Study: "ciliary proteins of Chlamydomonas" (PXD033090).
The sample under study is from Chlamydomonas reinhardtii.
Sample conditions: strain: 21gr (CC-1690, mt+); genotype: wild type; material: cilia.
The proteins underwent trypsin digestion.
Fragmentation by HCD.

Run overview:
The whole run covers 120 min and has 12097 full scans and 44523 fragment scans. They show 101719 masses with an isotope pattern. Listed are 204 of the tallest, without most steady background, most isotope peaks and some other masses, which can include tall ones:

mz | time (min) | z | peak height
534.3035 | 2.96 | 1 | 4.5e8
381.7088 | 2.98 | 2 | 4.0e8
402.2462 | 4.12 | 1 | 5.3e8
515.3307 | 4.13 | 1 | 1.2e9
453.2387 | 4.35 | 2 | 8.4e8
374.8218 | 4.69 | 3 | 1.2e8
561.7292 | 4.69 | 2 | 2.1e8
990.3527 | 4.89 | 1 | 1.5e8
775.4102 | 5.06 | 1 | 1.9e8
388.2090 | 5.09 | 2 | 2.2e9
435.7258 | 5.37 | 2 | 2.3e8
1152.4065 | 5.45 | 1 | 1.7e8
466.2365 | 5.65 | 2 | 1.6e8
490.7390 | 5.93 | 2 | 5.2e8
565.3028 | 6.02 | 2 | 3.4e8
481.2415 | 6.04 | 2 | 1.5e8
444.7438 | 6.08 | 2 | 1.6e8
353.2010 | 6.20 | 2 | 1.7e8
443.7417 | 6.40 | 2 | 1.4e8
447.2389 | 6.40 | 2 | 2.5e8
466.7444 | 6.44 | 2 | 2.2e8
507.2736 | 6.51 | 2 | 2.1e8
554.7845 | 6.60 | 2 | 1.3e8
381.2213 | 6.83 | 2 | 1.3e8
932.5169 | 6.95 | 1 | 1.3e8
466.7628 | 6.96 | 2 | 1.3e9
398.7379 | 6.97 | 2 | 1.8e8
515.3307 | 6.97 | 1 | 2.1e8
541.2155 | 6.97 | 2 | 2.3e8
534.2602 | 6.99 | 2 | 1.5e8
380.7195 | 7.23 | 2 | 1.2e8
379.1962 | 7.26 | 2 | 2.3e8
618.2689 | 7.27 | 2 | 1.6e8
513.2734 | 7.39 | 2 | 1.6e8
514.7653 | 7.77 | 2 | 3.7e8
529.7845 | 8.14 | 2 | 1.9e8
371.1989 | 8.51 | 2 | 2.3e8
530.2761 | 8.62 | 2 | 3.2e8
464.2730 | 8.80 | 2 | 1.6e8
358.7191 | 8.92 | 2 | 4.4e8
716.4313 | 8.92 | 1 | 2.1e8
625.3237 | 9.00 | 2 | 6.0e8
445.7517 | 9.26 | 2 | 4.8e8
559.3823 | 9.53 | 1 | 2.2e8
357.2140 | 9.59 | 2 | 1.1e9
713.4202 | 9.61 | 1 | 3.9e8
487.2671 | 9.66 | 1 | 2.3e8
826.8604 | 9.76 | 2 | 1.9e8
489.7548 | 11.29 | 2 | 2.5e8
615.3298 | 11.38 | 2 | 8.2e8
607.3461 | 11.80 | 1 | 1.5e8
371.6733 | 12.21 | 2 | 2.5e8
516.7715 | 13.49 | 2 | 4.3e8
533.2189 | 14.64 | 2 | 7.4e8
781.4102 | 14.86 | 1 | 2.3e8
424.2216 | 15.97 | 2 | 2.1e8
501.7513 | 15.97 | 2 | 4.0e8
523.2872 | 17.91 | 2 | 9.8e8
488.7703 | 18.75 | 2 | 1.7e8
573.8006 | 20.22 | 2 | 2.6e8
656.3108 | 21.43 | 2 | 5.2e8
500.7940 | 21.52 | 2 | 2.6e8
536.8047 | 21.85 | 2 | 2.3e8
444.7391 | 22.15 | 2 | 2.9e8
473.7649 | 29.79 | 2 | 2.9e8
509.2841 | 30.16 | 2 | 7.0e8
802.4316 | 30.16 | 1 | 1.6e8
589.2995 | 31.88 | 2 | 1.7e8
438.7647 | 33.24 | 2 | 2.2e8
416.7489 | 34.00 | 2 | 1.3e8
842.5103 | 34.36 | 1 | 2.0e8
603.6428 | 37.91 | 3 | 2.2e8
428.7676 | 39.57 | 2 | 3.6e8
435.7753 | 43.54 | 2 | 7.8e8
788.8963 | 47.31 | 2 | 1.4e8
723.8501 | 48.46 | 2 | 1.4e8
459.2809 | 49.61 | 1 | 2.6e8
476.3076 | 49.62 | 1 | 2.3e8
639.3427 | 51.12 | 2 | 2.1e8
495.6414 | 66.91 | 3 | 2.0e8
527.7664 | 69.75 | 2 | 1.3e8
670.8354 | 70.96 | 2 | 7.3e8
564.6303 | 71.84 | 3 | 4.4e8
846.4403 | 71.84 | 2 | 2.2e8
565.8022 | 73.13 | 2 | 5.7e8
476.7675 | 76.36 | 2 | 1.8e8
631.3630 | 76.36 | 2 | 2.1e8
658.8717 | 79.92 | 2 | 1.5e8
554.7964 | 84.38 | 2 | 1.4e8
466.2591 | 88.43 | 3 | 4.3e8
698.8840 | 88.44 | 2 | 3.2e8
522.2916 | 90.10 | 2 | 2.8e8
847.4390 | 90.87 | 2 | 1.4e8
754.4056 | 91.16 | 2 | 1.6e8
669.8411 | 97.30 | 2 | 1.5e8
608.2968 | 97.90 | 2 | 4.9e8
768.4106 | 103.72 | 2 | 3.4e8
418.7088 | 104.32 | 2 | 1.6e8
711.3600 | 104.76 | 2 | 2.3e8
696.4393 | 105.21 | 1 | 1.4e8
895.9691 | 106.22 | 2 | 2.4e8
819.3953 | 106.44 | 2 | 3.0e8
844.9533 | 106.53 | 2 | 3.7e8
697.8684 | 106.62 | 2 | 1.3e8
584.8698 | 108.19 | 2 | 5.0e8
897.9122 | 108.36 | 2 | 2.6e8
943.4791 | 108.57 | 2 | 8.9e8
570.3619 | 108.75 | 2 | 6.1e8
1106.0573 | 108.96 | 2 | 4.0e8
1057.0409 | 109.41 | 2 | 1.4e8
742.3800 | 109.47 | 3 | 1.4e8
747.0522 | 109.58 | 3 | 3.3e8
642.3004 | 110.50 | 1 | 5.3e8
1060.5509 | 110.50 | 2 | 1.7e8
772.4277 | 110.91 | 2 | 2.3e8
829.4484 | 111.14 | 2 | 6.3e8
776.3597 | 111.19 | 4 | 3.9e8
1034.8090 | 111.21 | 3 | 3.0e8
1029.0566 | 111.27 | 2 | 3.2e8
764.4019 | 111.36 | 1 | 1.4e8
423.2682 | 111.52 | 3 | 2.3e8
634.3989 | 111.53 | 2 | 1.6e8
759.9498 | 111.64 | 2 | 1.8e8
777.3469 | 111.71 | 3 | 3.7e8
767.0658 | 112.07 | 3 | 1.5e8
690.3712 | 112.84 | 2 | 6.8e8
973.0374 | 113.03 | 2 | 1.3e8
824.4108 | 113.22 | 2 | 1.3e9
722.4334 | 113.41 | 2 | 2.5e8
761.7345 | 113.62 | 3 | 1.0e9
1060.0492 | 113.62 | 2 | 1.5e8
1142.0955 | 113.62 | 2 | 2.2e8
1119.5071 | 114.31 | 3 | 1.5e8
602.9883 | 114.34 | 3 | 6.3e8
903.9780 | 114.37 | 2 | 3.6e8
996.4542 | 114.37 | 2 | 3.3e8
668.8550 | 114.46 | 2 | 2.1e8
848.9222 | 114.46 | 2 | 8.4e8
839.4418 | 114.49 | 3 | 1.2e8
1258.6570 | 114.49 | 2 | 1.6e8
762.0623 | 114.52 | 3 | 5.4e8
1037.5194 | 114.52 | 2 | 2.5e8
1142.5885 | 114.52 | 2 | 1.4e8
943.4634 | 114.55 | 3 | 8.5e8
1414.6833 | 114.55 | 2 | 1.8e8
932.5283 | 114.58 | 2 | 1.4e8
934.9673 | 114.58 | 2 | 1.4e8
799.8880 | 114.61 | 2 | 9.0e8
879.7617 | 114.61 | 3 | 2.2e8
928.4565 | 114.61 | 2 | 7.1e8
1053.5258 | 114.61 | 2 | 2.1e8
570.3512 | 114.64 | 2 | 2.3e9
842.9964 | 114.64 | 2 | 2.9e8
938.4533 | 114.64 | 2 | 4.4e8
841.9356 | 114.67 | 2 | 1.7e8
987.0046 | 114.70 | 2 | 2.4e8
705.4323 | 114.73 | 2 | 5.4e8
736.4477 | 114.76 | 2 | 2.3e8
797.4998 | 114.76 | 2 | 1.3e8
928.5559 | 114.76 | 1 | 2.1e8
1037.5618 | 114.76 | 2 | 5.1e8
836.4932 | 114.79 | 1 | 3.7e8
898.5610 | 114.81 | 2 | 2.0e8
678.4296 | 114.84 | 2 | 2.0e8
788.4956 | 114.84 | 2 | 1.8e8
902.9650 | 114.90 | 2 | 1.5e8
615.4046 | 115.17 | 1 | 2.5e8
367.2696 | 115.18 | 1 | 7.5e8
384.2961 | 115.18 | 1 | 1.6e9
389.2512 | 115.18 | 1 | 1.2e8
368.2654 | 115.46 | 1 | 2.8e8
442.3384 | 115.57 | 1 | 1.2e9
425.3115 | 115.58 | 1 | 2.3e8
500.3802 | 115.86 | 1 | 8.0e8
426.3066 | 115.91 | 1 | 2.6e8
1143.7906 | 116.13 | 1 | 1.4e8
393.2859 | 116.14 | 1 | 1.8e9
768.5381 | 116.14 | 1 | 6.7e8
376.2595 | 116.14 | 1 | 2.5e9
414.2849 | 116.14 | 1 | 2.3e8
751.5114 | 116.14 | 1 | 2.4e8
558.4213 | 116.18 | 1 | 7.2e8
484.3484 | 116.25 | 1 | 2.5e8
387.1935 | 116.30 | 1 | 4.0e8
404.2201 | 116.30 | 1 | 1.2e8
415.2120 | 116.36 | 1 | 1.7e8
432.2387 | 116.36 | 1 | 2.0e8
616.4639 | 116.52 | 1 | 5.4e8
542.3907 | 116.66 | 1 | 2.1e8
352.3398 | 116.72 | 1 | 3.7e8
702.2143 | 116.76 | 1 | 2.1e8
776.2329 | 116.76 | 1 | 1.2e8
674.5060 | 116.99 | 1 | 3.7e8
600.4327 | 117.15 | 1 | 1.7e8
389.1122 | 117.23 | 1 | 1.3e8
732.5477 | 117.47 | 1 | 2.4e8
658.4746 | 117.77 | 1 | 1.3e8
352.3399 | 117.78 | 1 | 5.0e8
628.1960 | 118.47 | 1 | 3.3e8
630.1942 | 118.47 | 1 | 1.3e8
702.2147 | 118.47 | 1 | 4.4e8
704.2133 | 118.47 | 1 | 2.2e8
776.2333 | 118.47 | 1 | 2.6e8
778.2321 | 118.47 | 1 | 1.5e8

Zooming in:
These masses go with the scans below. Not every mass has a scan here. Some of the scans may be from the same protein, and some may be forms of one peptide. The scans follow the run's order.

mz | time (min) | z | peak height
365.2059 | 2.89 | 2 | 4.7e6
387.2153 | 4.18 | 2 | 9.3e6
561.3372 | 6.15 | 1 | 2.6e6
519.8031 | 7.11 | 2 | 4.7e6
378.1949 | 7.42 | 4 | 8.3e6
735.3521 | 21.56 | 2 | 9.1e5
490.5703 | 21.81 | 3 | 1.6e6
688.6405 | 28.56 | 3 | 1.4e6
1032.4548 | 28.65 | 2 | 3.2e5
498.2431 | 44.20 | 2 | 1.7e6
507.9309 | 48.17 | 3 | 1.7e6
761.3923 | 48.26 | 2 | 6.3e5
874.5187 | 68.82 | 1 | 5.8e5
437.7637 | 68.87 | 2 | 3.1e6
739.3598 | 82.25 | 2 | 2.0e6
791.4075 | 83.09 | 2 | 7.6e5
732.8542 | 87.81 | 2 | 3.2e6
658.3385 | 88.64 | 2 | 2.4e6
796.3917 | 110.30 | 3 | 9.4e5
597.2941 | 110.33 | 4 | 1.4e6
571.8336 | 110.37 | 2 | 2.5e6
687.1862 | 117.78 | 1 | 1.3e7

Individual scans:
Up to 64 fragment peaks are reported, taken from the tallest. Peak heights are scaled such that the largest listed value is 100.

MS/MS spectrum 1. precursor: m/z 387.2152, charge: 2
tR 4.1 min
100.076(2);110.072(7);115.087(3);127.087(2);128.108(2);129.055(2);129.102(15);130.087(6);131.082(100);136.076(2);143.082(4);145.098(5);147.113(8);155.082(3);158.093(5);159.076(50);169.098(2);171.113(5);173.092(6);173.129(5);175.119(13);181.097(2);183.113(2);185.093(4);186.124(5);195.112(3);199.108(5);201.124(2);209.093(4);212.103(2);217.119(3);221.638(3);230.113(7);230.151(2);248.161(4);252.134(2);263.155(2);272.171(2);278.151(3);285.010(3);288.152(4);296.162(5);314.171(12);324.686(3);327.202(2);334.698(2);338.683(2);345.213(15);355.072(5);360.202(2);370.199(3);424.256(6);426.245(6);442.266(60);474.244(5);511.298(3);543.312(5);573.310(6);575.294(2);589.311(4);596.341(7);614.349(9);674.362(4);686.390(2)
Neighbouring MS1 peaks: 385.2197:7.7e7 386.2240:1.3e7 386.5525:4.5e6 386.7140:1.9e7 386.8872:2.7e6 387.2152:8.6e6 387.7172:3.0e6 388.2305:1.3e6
Peak identities: int. AA-CO 115.09, y(1)-H2O 129.10, y(1)-NH3 130.09, a(2) 131.08, int. AA 143.08, int. AT-CO 145.10, y(1) 147.11, int. AT-H2O 155.08, b(2) 159.08, int. TP-CO 171.11, int. AT 173.09, int. TP-H2O 181.10, int. PP 195.11, int. TP 199.11, b(3)-H2O 212.10, y(4)^2 221.64, b(3) 230.11, y(2)-H2O 230.15, y(2) 248.16, y(5)-H2O^2 263.16, int. TPP-H2O 278.15, int. TPP 296.16, y(3)-H2O 327.20, y(3) 345.21, y(4)-H2O 424.26, y(4) 442.27, y(5) 543.31, y(6)-H2O 596.34, y(6) 614.35
Rank 1: SAATPPTK at M+1 (confidence 0.90)

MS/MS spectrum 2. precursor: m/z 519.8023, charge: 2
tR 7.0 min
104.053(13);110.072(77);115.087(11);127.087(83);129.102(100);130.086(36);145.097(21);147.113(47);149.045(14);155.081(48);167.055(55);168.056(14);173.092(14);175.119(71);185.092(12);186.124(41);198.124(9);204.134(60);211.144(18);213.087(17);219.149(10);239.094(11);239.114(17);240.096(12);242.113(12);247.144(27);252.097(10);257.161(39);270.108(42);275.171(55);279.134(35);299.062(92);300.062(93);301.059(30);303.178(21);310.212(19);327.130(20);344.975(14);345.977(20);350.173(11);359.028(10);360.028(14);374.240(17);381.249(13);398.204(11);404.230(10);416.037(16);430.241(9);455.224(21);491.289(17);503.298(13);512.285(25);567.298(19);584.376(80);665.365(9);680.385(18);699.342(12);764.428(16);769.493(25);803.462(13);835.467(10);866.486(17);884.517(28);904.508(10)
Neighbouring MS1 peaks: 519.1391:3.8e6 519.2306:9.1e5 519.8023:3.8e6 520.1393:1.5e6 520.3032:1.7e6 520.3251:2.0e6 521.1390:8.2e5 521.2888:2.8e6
Peak identities: a(2) 127.09, y(1)-H2O 129.10, y(1)-NH3 130.09, y(1) 147.11, b(2) 155.08, y(2)-H2O 186.12, y(2) 204.13, a(3) 242.11, b(3)-H2O 252.10, y(3)-H2O 257.16, b(3) 270.11, y(3) 275.17, int. PLV 310.21, b(4) 327.13, y(4) 374.24, int. PLVA 381.25, int. PDGK 398.20, b(5) 455.22, y(10)^2 491.29, y(6) 584.38, b(7) 665.37, b(8) 764.43, y(8) 769.49, b(9) 835.47, y(9) 884.52
Rank 1: GPDGKPLVAGK (confidence 0.99)

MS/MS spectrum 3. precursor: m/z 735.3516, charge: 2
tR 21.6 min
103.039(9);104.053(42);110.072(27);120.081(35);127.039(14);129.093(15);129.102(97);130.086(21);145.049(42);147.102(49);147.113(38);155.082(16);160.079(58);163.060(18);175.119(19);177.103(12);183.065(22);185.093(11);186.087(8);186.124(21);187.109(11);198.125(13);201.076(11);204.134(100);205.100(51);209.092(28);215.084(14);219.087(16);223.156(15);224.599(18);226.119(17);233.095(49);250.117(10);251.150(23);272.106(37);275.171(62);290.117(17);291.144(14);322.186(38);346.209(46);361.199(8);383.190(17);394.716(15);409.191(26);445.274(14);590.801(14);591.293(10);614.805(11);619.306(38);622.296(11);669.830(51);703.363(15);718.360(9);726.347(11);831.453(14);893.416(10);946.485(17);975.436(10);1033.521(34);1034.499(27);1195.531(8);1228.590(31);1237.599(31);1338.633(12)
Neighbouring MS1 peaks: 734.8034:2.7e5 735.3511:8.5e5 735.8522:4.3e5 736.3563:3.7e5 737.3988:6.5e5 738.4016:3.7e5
Peak identities: Imm-M 104.05, Imm-F 120.08, y(1)-H2O 129.10, y(1)-NH3 130.09, y(1) 147.11, y(2)-H2O 186.12, y(2)-NH3 187.11, y(2) 204.13, a(2) 205.10, b(2)-H2O 215.08, b(2) 233.10, b(3)-H2O 272.11, y(3) 275.17, b(3) 290.12, y(4) 346.21, y(5) 445.27, y(11)^2 590.80, y(12)^2 619.31, y(13)^2 669.83, y(7) 703.36, precursor-H2O^2 726.35, y(8) 831.45, y(9) 946.49, y(10) 1033.52, b(11) 1195.53, y(12) 1237.60
Rank 1: MTGFSDKEEVAAGK (confidence 0.99)

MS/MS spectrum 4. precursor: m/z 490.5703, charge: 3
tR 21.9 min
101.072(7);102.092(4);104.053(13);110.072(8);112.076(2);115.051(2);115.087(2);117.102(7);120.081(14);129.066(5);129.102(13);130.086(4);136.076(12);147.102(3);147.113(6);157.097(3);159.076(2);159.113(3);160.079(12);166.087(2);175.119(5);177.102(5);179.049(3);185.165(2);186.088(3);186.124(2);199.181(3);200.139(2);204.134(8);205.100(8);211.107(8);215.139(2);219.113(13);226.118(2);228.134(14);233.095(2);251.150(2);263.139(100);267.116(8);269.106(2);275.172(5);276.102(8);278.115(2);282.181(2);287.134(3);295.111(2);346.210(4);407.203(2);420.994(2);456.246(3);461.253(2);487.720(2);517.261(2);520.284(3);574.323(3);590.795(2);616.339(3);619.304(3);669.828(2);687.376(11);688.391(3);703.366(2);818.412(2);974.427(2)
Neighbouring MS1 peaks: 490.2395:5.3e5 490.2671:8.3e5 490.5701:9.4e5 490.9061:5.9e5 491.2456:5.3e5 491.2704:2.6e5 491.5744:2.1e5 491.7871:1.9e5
Same neutral mass as scan 3, in a different charge state and at about the same time. The peaks in common include scan 3's y(1), y(2), y(3), y(4), y(7), y(11)^2, y(12)^2 and y(13)^2.
Peak identities: Imm-M 104.05, Imm-F 120.08, y(1)-H2O 129.10, y(1)-NH3 130.09, y(1) 147.11, y(2)-H2O 186.12, y(2) 204.13, a(2) 205.10, b(2) 233.10, y(3) 275.17, y(4) 346.21, y(10)^2 517.26, y(6) 574.32, y(11)^2 590.80, y(12)^2 619.30, y(13)^2 669.83, y(7) 703.37
Rank 1: MTGFSDKEEVAAGK (confidence 0.99)

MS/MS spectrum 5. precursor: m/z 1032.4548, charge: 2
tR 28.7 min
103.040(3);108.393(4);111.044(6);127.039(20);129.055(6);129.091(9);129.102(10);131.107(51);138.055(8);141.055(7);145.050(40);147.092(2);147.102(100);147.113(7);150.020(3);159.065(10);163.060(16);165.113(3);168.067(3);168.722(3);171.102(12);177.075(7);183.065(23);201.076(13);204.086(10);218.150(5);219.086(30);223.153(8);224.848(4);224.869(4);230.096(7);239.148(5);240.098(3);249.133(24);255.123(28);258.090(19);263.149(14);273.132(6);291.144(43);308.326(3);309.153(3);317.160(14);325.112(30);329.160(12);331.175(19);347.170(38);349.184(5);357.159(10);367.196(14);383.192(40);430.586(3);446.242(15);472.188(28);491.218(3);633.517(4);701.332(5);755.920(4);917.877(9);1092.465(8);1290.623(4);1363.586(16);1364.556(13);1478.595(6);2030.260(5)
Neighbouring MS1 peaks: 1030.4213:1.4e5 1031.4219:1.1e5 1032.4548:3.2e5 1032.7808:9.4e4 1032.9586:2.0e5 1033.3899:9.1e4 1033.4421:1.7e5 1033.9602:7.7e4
Peak identities: y(1)-H2O 129.10, y(1) 147.11, y(2) 218.15, y(3) 349.18, y(4) 446.24, b(6) 701.33, y(16)^2 917.88, y(9) 1092.47, y(12) 1363.59, y(13) 1478.60
Rank 1: TKPC(+57.02)VDPSSPC(+57.02)C(+57.02)TQPMAK (confidence 0.90)

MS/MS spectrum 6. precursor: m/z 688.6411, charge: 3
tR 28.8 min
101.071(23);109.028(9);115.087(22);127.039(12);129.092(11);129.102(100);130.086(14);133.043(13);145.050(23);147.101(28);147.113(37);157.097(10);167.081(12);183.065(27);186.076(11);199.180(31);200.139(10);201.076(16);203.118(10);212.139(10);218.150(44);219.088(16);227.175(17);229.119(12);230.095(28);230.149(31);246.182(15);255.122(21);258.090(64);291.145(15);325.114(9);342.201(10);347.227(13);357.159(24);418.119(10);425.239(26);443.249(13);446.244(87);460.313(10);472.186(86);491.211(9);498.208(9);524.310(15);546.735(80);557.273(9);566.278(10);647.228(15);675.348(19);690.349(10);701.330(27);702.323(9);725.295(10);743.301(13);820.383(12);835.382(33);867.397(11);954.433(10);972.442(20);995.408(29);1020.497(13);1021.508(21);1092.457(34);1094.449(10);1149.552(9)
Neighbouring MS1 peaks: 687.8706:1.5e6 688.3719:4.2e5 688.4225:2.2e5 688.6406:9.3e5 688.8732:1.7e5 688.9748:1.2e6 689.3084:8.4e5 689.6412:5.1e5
The same neutral mass as scan 5, in a different charge state and at about the same time. Shared peaks include that scan's b(6), y(1), y(2), y(4) and y(9).
Peak identities: Imm-Q 101.07, y(1)-H2O 129.10, y(1)-NH3 130.09, Imm-C(cam) 133.04, y(1) 147.11, y(2)-H2O 200.14, b(2)-H2O 212.14, y(2) 218.15, b(2) 230.15, int. PC(+57.02)V 357.16, int. PC(+57.02)C(+57.02) 418.12, y(4) 446.24, int. PC(+57.02)VD 472.19, y(8)^2 498.21, y(9)^2 546.74, y(5)-NH3 557.27, int. PC(+57.02)C(+57.02)TQ 647.23, y(6) 675.35, b(6) 701.33, y(7) 835.38, b(8)-H2O 867.40, b(9)-H2O 954.43, b(9) 972.44, y(8) 995.41, y(9) 1092.46
Rank 1: TKPC(+57.02)VDPSSPC(+57.02)C(+57.02)TQPMAK (confidence 0.99)

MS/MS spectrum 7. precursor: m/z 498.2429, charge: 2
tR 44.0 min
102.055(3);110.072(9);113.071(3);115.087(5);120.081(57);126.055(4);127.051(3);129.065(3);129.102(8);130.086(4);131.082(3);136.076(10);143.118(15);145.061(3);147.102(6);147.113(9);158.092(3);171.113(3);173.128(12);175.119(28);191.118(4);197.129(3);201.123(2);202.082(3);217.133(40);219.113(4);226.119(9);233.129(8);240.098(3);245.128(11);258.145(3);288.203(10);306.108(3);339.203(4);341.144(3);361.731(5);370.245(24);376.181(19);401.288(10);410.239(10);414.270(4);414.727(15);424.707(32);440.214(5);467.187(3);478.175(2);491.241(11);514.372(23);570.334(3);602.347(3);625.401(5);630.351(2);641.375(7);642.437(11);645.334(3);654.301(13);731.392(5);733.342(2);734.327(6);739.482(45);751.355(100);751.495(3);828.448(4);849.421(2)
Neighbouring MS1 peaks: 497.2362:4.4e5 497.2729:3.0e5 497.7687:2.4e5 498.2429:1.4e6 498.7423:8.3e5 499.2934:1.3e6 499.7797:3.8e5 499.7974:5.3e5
Peak identities: Imm-F 120.08, Imm-Y 136.08, y(1)-NH3 158.09, y(1) 175.12, a(2) 217.13, b(2) 245.13, y(6)^2 376.18, y(7)^2 424.71, int. PYGC(+57.02) 478.18, y(4) 491.24, y(5) 654.30, y(6)-NH3 734.33, y(6) 751.36
Rank 1: FPPYGC(+57.02)VR (confidence 0.99)

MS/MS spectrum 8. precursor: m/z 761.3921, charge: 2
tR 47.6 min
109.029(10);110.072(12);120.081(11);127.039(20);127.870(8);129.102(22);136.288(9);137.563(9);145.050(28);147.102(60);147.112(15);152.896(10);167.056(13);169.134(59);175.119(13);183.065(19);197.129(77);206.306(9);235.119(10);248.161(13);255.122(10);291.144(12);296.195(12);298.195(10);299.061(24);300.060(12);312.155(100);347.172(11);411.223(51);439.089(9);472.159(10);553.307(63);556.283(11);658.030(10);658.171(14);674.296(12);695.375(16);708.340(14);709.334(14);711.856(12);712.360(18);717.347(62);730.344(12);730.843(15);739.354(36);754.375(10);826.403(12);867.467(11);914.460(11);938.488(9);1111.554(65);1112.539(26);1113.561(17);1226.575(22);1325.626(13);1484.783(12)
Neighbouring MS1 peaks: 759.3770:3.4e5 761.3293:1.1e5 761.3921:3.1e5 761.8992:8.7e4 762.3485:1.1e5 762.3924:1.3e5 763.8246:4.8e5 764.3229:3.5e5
Peak identities: Imm-H 110.07, y(1)-H2O 129.10, y(1) 147.11, a(2) 169.13, b(2) 197.13, y(2) 248.16, b(3) 296.20, int. PVD 312.16, b(4) 411.22, y(5) 553.31, y(11)^2 556.28, y(7) 695.38, y(14)^2 711.86, y(14)^2 M+1 712.36, y(11) 1111.55, y(12) 1226.58, y(13) 1325.63
Rank 1: VPVDPTSMAAPHATK (confidence 0.99)

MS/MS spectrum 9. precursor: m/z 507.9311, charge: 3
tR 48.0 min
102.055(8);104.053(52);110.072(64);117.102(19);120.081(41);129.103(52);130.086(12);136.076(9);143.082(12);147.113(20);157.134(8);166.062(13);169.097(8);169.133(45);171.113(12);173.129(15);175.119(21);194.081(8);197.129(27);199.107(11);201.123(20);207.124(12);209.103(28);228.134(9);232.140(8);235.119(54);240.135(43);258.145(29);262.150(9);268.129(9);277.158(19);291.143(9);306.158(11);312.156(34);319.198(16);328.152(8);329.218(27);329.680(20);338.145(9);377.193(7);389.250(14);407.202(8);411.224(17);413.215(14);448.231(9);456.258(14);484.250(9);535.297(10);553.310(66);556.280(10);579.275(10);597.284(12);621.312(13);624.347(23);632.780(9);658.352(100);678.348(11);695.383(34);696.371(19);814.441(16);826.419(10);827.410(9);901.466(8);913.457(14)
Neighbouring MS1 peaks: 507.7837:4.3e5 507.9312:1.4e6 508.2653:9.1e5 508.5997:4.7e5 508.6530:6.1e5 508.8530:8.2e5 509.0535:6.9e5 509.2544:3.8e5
The same neutral mass as scan 8, at another charge and at about the same time. Shared peaks include scan 8's b(2), b(4), y(1), y(5), y(7) and y(11)^2.
Peak identities: Imm-M 104.05, Imm-H 110.07, y(1)-H2O 129.10, y(1)-NH3 130.09, y(1) 147.11, a(2) 169.13, b(2) 197.13, int. AAP 240.14, y(5)^2 277.16, int. APH 306.16, int. PVD 312.16, y(3) 319.20, int. AAPH 377.19, int. PHAT 407.20, b(4) 411.22, y(9)-H2O^2 448.23, y(4) 456.26, y(5)-H2O 535.30, y(5) 553.31, y(11)^2 556.28, int. PVDPTS 597.28, y(6) 624.35, b(7)-H2O 678.35, y(7) 695.38, y(8) 826.42, y(9) 913.46
Rank 1: VPVDPTSMAAPHATK (confidence 0.99)

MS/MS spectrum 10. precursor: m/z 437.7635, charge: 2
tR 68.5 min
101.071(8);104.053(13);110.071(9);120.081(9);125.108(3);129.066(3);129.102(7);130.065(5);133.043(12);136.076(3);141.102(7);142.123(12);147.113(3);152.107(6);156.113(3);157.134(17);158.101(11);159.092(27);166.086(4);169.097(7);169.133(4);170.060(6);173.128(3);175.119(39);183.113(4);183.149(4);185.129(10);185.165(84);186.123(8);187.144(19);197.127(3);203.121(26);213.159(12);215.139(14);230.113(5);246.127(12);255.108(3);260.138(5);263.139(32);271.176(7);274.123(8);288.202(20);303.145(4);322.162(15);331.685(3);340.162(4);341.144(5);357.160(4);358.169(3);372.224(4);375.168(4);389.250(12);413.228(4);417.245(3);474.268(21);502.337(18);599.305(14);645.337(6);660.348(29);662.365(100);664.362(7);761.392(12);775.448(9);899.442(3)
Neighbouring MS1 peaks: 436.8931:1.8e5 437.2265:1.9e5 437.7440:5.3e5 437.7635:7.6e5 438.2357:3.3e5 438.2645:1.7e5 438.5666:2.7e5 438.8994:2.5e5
Peak identities: Imm-C(cam) 133.04, y(1) 175.12, a(2) 185.17, b(2) 213.16, int. IC(+57.02)-CO 246.13, y(2)-NH3 271.18, int. IC(+57.02) 274.12, y(2) 288.20, y(5)^2 331.69, int. C(+57.02)LT-H2O 357.16, y(3)-NH3 372.22, int. C(+57.02)LT 375.17, y(3) 389.25, y(4) 502.34, y(5)-NH3 645.34, y(5) 662.37, y(6) 775.45
Rank 1: VIC(+57.02)LTLR (confidence 0.99)
Probable second peptide in the scan: LTWGELR (2+), giving b(2) 215.14, y(3) 417.25, y(4) 474.27, y(5) 660.35, y(6) 761.39

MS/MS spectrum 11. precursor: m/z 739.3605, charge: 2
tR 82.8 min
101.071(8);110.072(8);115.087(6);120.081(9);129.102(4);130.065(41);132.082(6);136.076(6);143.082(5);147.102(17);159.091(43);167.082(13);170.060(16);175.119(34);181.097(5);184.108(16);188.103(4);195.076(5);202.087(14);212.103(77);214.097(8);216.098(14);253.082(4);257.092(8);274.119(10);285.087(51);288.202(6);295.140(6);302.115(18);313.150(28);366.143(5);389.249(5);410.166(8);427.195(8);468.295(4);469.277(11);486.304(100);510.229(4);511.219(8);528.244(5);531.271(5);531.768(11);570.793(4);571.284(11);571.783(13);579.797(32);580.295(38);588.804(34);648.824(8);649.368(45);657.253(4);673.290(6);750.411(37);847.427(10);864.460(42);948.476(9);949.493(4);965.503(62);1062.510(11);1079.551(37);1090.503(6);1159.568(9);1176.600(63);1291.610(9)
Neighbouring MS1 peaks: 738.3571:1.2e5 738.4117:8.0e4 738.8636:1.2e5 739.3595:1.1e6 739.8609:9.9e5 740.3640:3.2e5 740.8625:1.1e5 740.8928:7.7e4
Peak identities: Imm-Y 136.08, Imm-W 159.09, y(1) 175.12, int. PN-CO 184.11, int. NT-CO 188.10, int. PN 212.10, int. NT 216.10, a(2) 274.12, y(2) 288.20, int. PNT-H2O 295.14, b(2) 302.12, int. PNT 313.15, y(3) 389.25, int. PNTN 427.20, y(4)-H2O 468.30, y(4)-NH3 469.28, y(4) 486.30, int. PNTNT 528.24, y(9)-H2O^2 531.27, y(9)-NH3^2 531.77, y(10)-H2O^2 579.80, y(10)-NH3^2 580.30, y(10)^2 588.80, y(5) 649.37, y(6) 750.41, y(7)-NH3 847.43, y(7) 864.46, y(8)-NH3 948.48, y(8) 965.50, y(9)-NH3 1062.51, y(9) 1079.55, y(10)-NH3 1159.57, y(10) 1176.60, y(11) 1291.61
Rank 1: WDPNTNTYPTLR (confidence 0.99)

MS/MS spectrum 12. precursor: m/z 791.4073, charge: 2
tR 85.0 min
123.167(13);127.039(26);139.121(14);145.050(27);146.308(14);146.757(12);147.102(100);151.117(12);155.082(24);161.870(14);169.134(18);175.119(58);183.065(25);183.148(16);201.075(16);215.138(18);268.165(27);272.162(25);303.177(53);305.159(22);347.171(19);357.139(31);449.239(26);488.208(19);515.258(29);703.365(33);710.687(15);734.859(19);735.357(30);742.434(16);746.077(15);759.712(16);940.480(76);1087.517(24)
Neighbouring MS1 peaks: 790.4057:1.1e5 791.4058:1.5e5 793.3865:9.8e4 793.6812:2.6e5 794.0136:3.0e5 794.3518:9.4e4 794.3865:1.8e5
Peak identities: y(1) 175.12, a(2) 183.15, b(3) 268.17, y(3) 303.18, y(5) 515.26, y(15)^2 734.86, y(15)^2 M+1 735.36, y(10) 940.48, y(11) 1087.52
Rank 1: IPGLNM(+15.99)PASAVPDAGR (confidence 0.90)

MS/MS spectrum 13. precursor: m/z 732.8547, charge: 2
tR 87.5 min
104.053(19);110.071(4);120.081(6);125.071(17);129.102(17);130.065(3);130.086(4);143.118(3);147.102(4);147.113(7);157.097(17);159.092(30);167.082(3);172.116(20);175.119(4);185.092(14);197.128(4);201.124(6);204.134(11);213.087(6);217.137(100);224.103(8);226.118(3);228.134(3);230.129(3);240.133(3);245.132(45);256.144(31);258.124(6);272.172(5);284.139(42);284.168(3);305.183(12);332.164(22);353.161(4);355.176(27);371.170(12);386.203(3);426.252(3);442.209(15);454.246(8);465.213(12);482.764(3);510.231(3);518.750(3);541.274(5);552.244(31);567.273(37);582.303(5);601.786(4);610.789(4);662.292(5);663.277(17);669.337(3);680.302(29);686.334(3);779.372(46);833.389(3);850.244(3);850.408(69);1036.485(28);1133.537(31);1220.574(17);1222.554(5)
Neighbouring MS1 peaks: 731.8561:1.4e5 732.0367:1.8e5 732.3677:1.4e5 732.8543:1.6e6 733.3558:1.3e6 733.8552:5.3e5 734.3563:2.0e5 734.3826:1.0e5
Peak identities: Imm-M 104.05, y(1)-H2O 129.10, y(1)-NH3 130.09, y(1) 147.11, int. SP-CO 157.10, Imm-W 159.09, int. SP-H2O 167.08, int. SP 185.09, int. LS 201.12, y(2) 204.13, a(2) 217.14, int. VQ 228.13, int. WA-CO 230.13, b(2) 245.13, int. PW-CO 256.14, int. WA 258.12, int. PW 284.14, y(3) 305.18, b(3) 332.16, int. SPW-H2O 353.16, int. PWA 355.18, int. SPW 371.17, int. AVQS 386.20, int. SPWA 442.21, int. PWAV 454.25, y(4) 465.21, y(9)-NH3^2 510.23, y(9)^2 518.75, y(5) 552.24, y(10)^2 567.27, int. PWAVQ 582.30, y(11)-H2O^2 601.79, y(11)^2 610.79, y(6)-H2O 662.29, y(6)-NH3 663.28, int. PWAVQS 669.34, y(6) 680.30, b(6) 686.33, y(7) 779.37, y(8)-NH3 833.39, y(8) 850.41, y(9) 1036.49, y(10) 1133.54, y(11) 1220.57
Rank 1: MLSPWAVQSC(+57.02)TGK (confidence 0.99)

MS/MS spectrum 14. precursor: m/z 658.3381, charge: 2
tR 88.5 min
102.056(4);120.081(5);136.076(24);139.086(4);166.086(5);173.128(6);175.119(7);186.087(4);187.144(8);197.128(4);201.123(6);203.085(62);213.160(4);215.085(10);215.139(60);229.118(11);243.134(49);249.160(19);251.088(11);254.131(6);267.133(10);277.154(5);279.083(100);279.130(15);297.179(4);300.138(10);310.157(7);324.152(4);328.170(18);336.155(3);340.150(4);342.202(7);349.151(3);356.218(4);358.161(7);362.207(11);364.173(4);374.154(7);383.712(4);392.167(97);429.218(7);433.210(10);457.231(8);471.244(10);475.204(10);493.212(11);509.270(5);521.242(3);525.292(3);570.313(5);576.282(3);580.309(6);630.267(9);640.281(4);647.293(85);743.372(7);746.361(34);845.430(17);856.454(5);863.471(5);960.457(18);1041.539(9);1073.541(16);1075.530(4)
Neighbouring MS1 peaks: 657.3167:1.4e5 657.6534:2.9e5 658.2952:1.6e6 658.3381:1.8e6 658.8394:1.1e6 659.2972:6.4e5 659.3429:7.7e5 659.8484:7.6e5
Peak identities: Imm-E 102.06, y(1) 175.12, a(2) 215.14, b(2) 243.13, y(5)^2 324.15, int. ELD-H2O 340.15, b(3) 356.22, int. ELD 358.16, int. ELDV 457.23, b(4) 471.24, b(5) 570.31, y(5)-NH3 630.27, y(5) 647.29, y(6) 746.36, y(7) 845.43, y(8) 960.46, y(9) 1073.54
Rank 1: LELDVVPTC(+57.02)NR (confidence 0.99)

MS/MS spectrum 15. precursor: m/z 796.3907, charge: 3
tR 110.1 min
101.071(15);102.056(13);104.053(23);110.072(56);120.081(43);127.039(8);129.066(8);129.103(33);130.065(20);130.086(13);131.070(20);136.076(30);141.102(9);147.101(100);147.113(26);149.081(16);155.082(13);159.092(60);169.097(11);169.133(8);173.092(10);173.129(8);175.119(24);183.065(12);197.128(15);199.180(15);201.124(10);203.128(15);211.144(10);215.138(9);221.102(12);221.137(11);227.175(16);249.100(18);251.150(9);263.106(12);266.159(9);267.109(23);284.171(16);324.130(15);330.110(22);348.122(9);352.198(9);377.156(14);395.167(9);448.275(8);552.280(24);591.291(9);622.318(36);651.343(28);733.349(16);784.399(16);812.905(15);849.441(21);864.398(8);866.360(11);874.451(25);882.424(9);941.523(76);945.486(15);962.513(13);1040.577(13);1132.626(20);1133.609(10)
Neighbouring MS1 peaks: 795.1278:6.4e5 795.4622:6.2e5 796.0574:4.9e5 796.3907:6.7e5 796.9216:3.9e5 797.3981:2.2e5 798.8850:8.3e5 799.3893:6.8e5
Peak identities: a(1) 102.06, Imm-H 110.07, Imm-F 120.08, y(1)-H2O 129.10, y(1)-NH3 130.09, y(1) 147.11, Imm-W 159.09, b(2)-H2O 249.10, y(2)-H2O 266.16, b(2) 267.11, y(2) 284.17, b(3) 324.13, b(4)-H2O 377.16, b(4) 395.17, y(5)-NH3 552.28, int. PHAVAD 591.29, y(8) 874.45, y(9) 945.49
Rank 1: EHGALFETAADLWAPHAVADHK at M+1 (confidence 0.90)

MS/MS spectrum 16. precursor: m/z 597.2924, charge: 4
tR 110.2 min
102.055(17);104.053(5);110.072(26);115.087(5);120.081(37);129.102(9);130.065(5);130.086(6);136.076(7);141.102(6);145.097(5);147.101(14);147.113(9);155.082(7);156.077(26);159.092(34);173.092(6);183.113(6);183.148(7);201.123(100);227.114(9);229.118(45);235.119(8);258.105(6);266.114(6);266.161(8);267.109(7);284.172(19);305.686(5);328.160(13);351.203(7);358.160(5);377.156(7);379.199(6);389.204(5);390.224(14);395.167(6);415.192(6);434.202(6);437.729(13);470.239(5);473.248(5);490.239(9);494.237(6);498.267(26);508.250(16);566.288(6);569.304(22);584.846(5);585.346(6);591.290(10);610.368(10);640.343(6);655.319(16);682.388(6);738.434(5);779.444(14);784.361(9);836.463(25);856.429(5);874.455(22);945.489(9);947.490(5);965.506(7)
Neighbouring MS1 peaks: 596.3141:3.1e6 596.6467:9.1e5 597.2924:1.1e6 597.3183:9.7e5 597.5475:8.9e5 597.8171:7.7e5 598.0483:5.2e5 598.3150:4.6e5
Peak identities: a(1) 102.06, Imm-H 110.07, Imm-F 120.08, y(1)-H2O 129.10, y(1)-NH3 130.09, int. TA-CO 145.10, y(1) 147.11, int. TA-H2O 155.08, Imm-W 159.09, int. TA 173.09, int. DL-CO 201.12, int. DL 229.12, int. PH 235.12, y(2)-H2O 266.16, b(2) 267.11, y(2) 284.17, b(6)^2 328.16, b(4)-H2O 377.16, y(7)^2 389.20, b(4) 395.17, b(8)-H2O^2 434.20, y(8)^2 437.73, y(4) 470.24, y(9)^2 473.25, b(5)-H2O 490.24, b(5) 508.25, y(10)^2 566.29, y(5) 569.30, int. PHAVAD 591.29, y(6) 640.34, b(6) 655.32, b(7) 784.36, y(8) 874.46, y(9) 945.49
Rank 1: EHGALFETAADLWAPHAVADHK (confidence 0.90)

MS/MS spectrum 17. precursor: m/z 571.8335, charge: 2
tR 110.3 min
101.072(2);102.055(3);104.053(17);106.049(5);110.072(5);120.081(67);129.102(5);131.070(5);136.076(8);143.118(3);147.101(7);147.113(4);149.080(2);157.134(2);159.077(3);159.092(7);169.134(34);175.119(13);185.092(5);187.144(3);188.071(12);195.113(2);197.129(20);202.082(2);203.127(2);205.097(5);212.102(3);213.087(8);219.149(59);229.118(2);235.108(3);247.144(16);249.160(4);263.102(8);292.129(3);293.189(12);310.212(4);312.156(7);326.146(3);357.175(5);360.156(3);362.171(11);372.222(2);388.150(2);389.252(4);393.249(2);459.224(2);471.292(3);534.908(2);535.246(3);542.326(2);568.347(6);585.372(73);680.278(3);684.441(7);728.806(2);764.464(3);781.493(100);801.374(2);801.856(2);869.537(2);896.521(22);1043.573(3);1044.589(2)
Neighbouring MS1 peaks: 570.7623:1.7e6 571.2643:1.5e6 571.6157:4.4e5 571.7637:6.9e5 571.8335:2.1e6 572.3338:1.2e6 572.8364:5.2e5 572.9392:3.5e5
Peak identities: Imm-F 120.08, int. PV-CO 169.13, y(1) 175.12, int. DP-CO 185.09, int. PV 197.13, int. DP 213.09, a(2) 219.15, int. FD-CO 235.11, b(2) 247.14, int. FD 263.10, y(5)^2 293.19, int. PVL 310.21, int. DPV 312.16, int. FDP 360.16, b(3) 362.17, y(3)-NH3 372.22, y(3) 389.25, int. PVPV 393.25, b(4) 459.22, y(4)-NH3 471.29, y(5)-NH3 568.35, y(5) 585.37, y(6) 684.44, y(7)-NH3 764.46, y(7) 781.49, y(8) 896.52
Rank 1: VFDPVPVLTR (confidence 0.99)

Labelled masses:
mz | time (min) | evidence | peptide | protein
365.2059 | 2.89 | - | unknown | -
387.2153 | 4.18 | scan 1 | SAATPPTK at M+1 | -
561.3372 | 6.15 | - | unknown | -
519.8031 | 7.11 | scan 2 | GPDGKPLVAGK | DJ-1/PfpI domain-containing protein (A0A2K3E4Y8)
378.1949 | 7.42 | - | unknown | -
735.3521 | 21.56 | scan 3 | MTGFSDKEEVAAGK | DJ-1/PfpI domain-containing protein (A0A2K3E4Y8)
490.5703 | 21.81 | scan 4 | MTGFSDKEEVAAGK | DJ-1/PfpI domain-containing protein (A0A2K3E4Y8)
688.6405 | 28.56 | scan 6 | TKPC(+57.02)VDPSSPC(+57.02)C(+57.02)TQPMAK | Pherophorin domain-containing protein (A0A2K3CPL3)
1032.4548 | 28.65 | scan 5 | TKPC(+57.02)VDPSSPC(+57.02)C(+57.02)TQPMAK | Pherophorin domain-containing protein (A0A2K3CPL3)
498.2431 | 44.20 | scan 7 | FPPYGC(+57.02)VR | Pherophorin domain-containing protein (A0A2K3CPL3)
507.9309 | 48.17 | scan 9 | VPVDPTSMAAPHATK | DJ-1/PfpI domain-containing protein (A0A2K3E4Y8)
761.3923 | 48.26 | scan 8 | VPVDPTSMAAPHATK | DJ-1/PfpI domain-containing protein (A0A2K3E4Y8)
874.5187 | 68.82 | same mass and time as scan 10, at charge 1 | VIC(+57.02)LTLR | Pherophorin domain-containing protein (A0A2K3CPL3)
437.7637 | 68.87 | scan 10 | VIC(+57.02)LTLR | Pherophorin domain-containing protein (A0A2K3CPL3)
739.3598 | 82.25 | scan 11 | WDPNTNTYPTLR | Pherophorin domain-containing protein (A0A2K3CPL3)
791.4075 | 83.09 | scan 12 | IPGLNM(+15.99)PASAVPDAGR | Pherophorin domain-containing protein (A0A2K3CPL3)
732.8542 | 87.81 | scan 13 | MLSPWAVQSC(+57.02)TGK | Pherophorin domain-containing protein (A0A2K3CPL3)
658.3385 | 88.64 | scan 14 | LELDVVPTC(+57.02)NR | Pherophorin domain-containing protein (A0A2K3CPL3)
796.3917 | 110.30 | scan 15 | EHGALFETAADLWAPHAVADHK at M+1 | DJ-1/PfpI domain-containing protein (A0A2K3E4Y8)
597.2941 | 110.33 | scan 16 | EHGALFETAADLWAPHAVADHK | DJ-1/PfpI domain-containing protein (A0A2K3E4Y8)
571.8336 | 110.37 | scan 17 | VFDPVPVLTR | Pherophorin domain-containing protein (A0A2K3CPL3)
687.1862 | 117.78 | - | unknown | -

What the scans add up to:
- Scans 2, 3, 4, 8, 9, 15 and 16: 4 peptides of DJ-1/PfpI domain-containing protein (CHLRE_01g004900v5, A0A2K3E4Y8). These scans cover residues 51-65, 144-154, 156-169 and 183-204 of its 227 residues.
- Scans 5, 6, 7, 10, 11, 12, 13, 14 and 17: 8 peptides of Pherophorin domain-containing protein (CHLRE_17g710300v5, A0A2K3CPL3). These scans cover residues 59-66, 113-123, 346-370, 622-631, 637-661 and 695-710 of its 763 residues.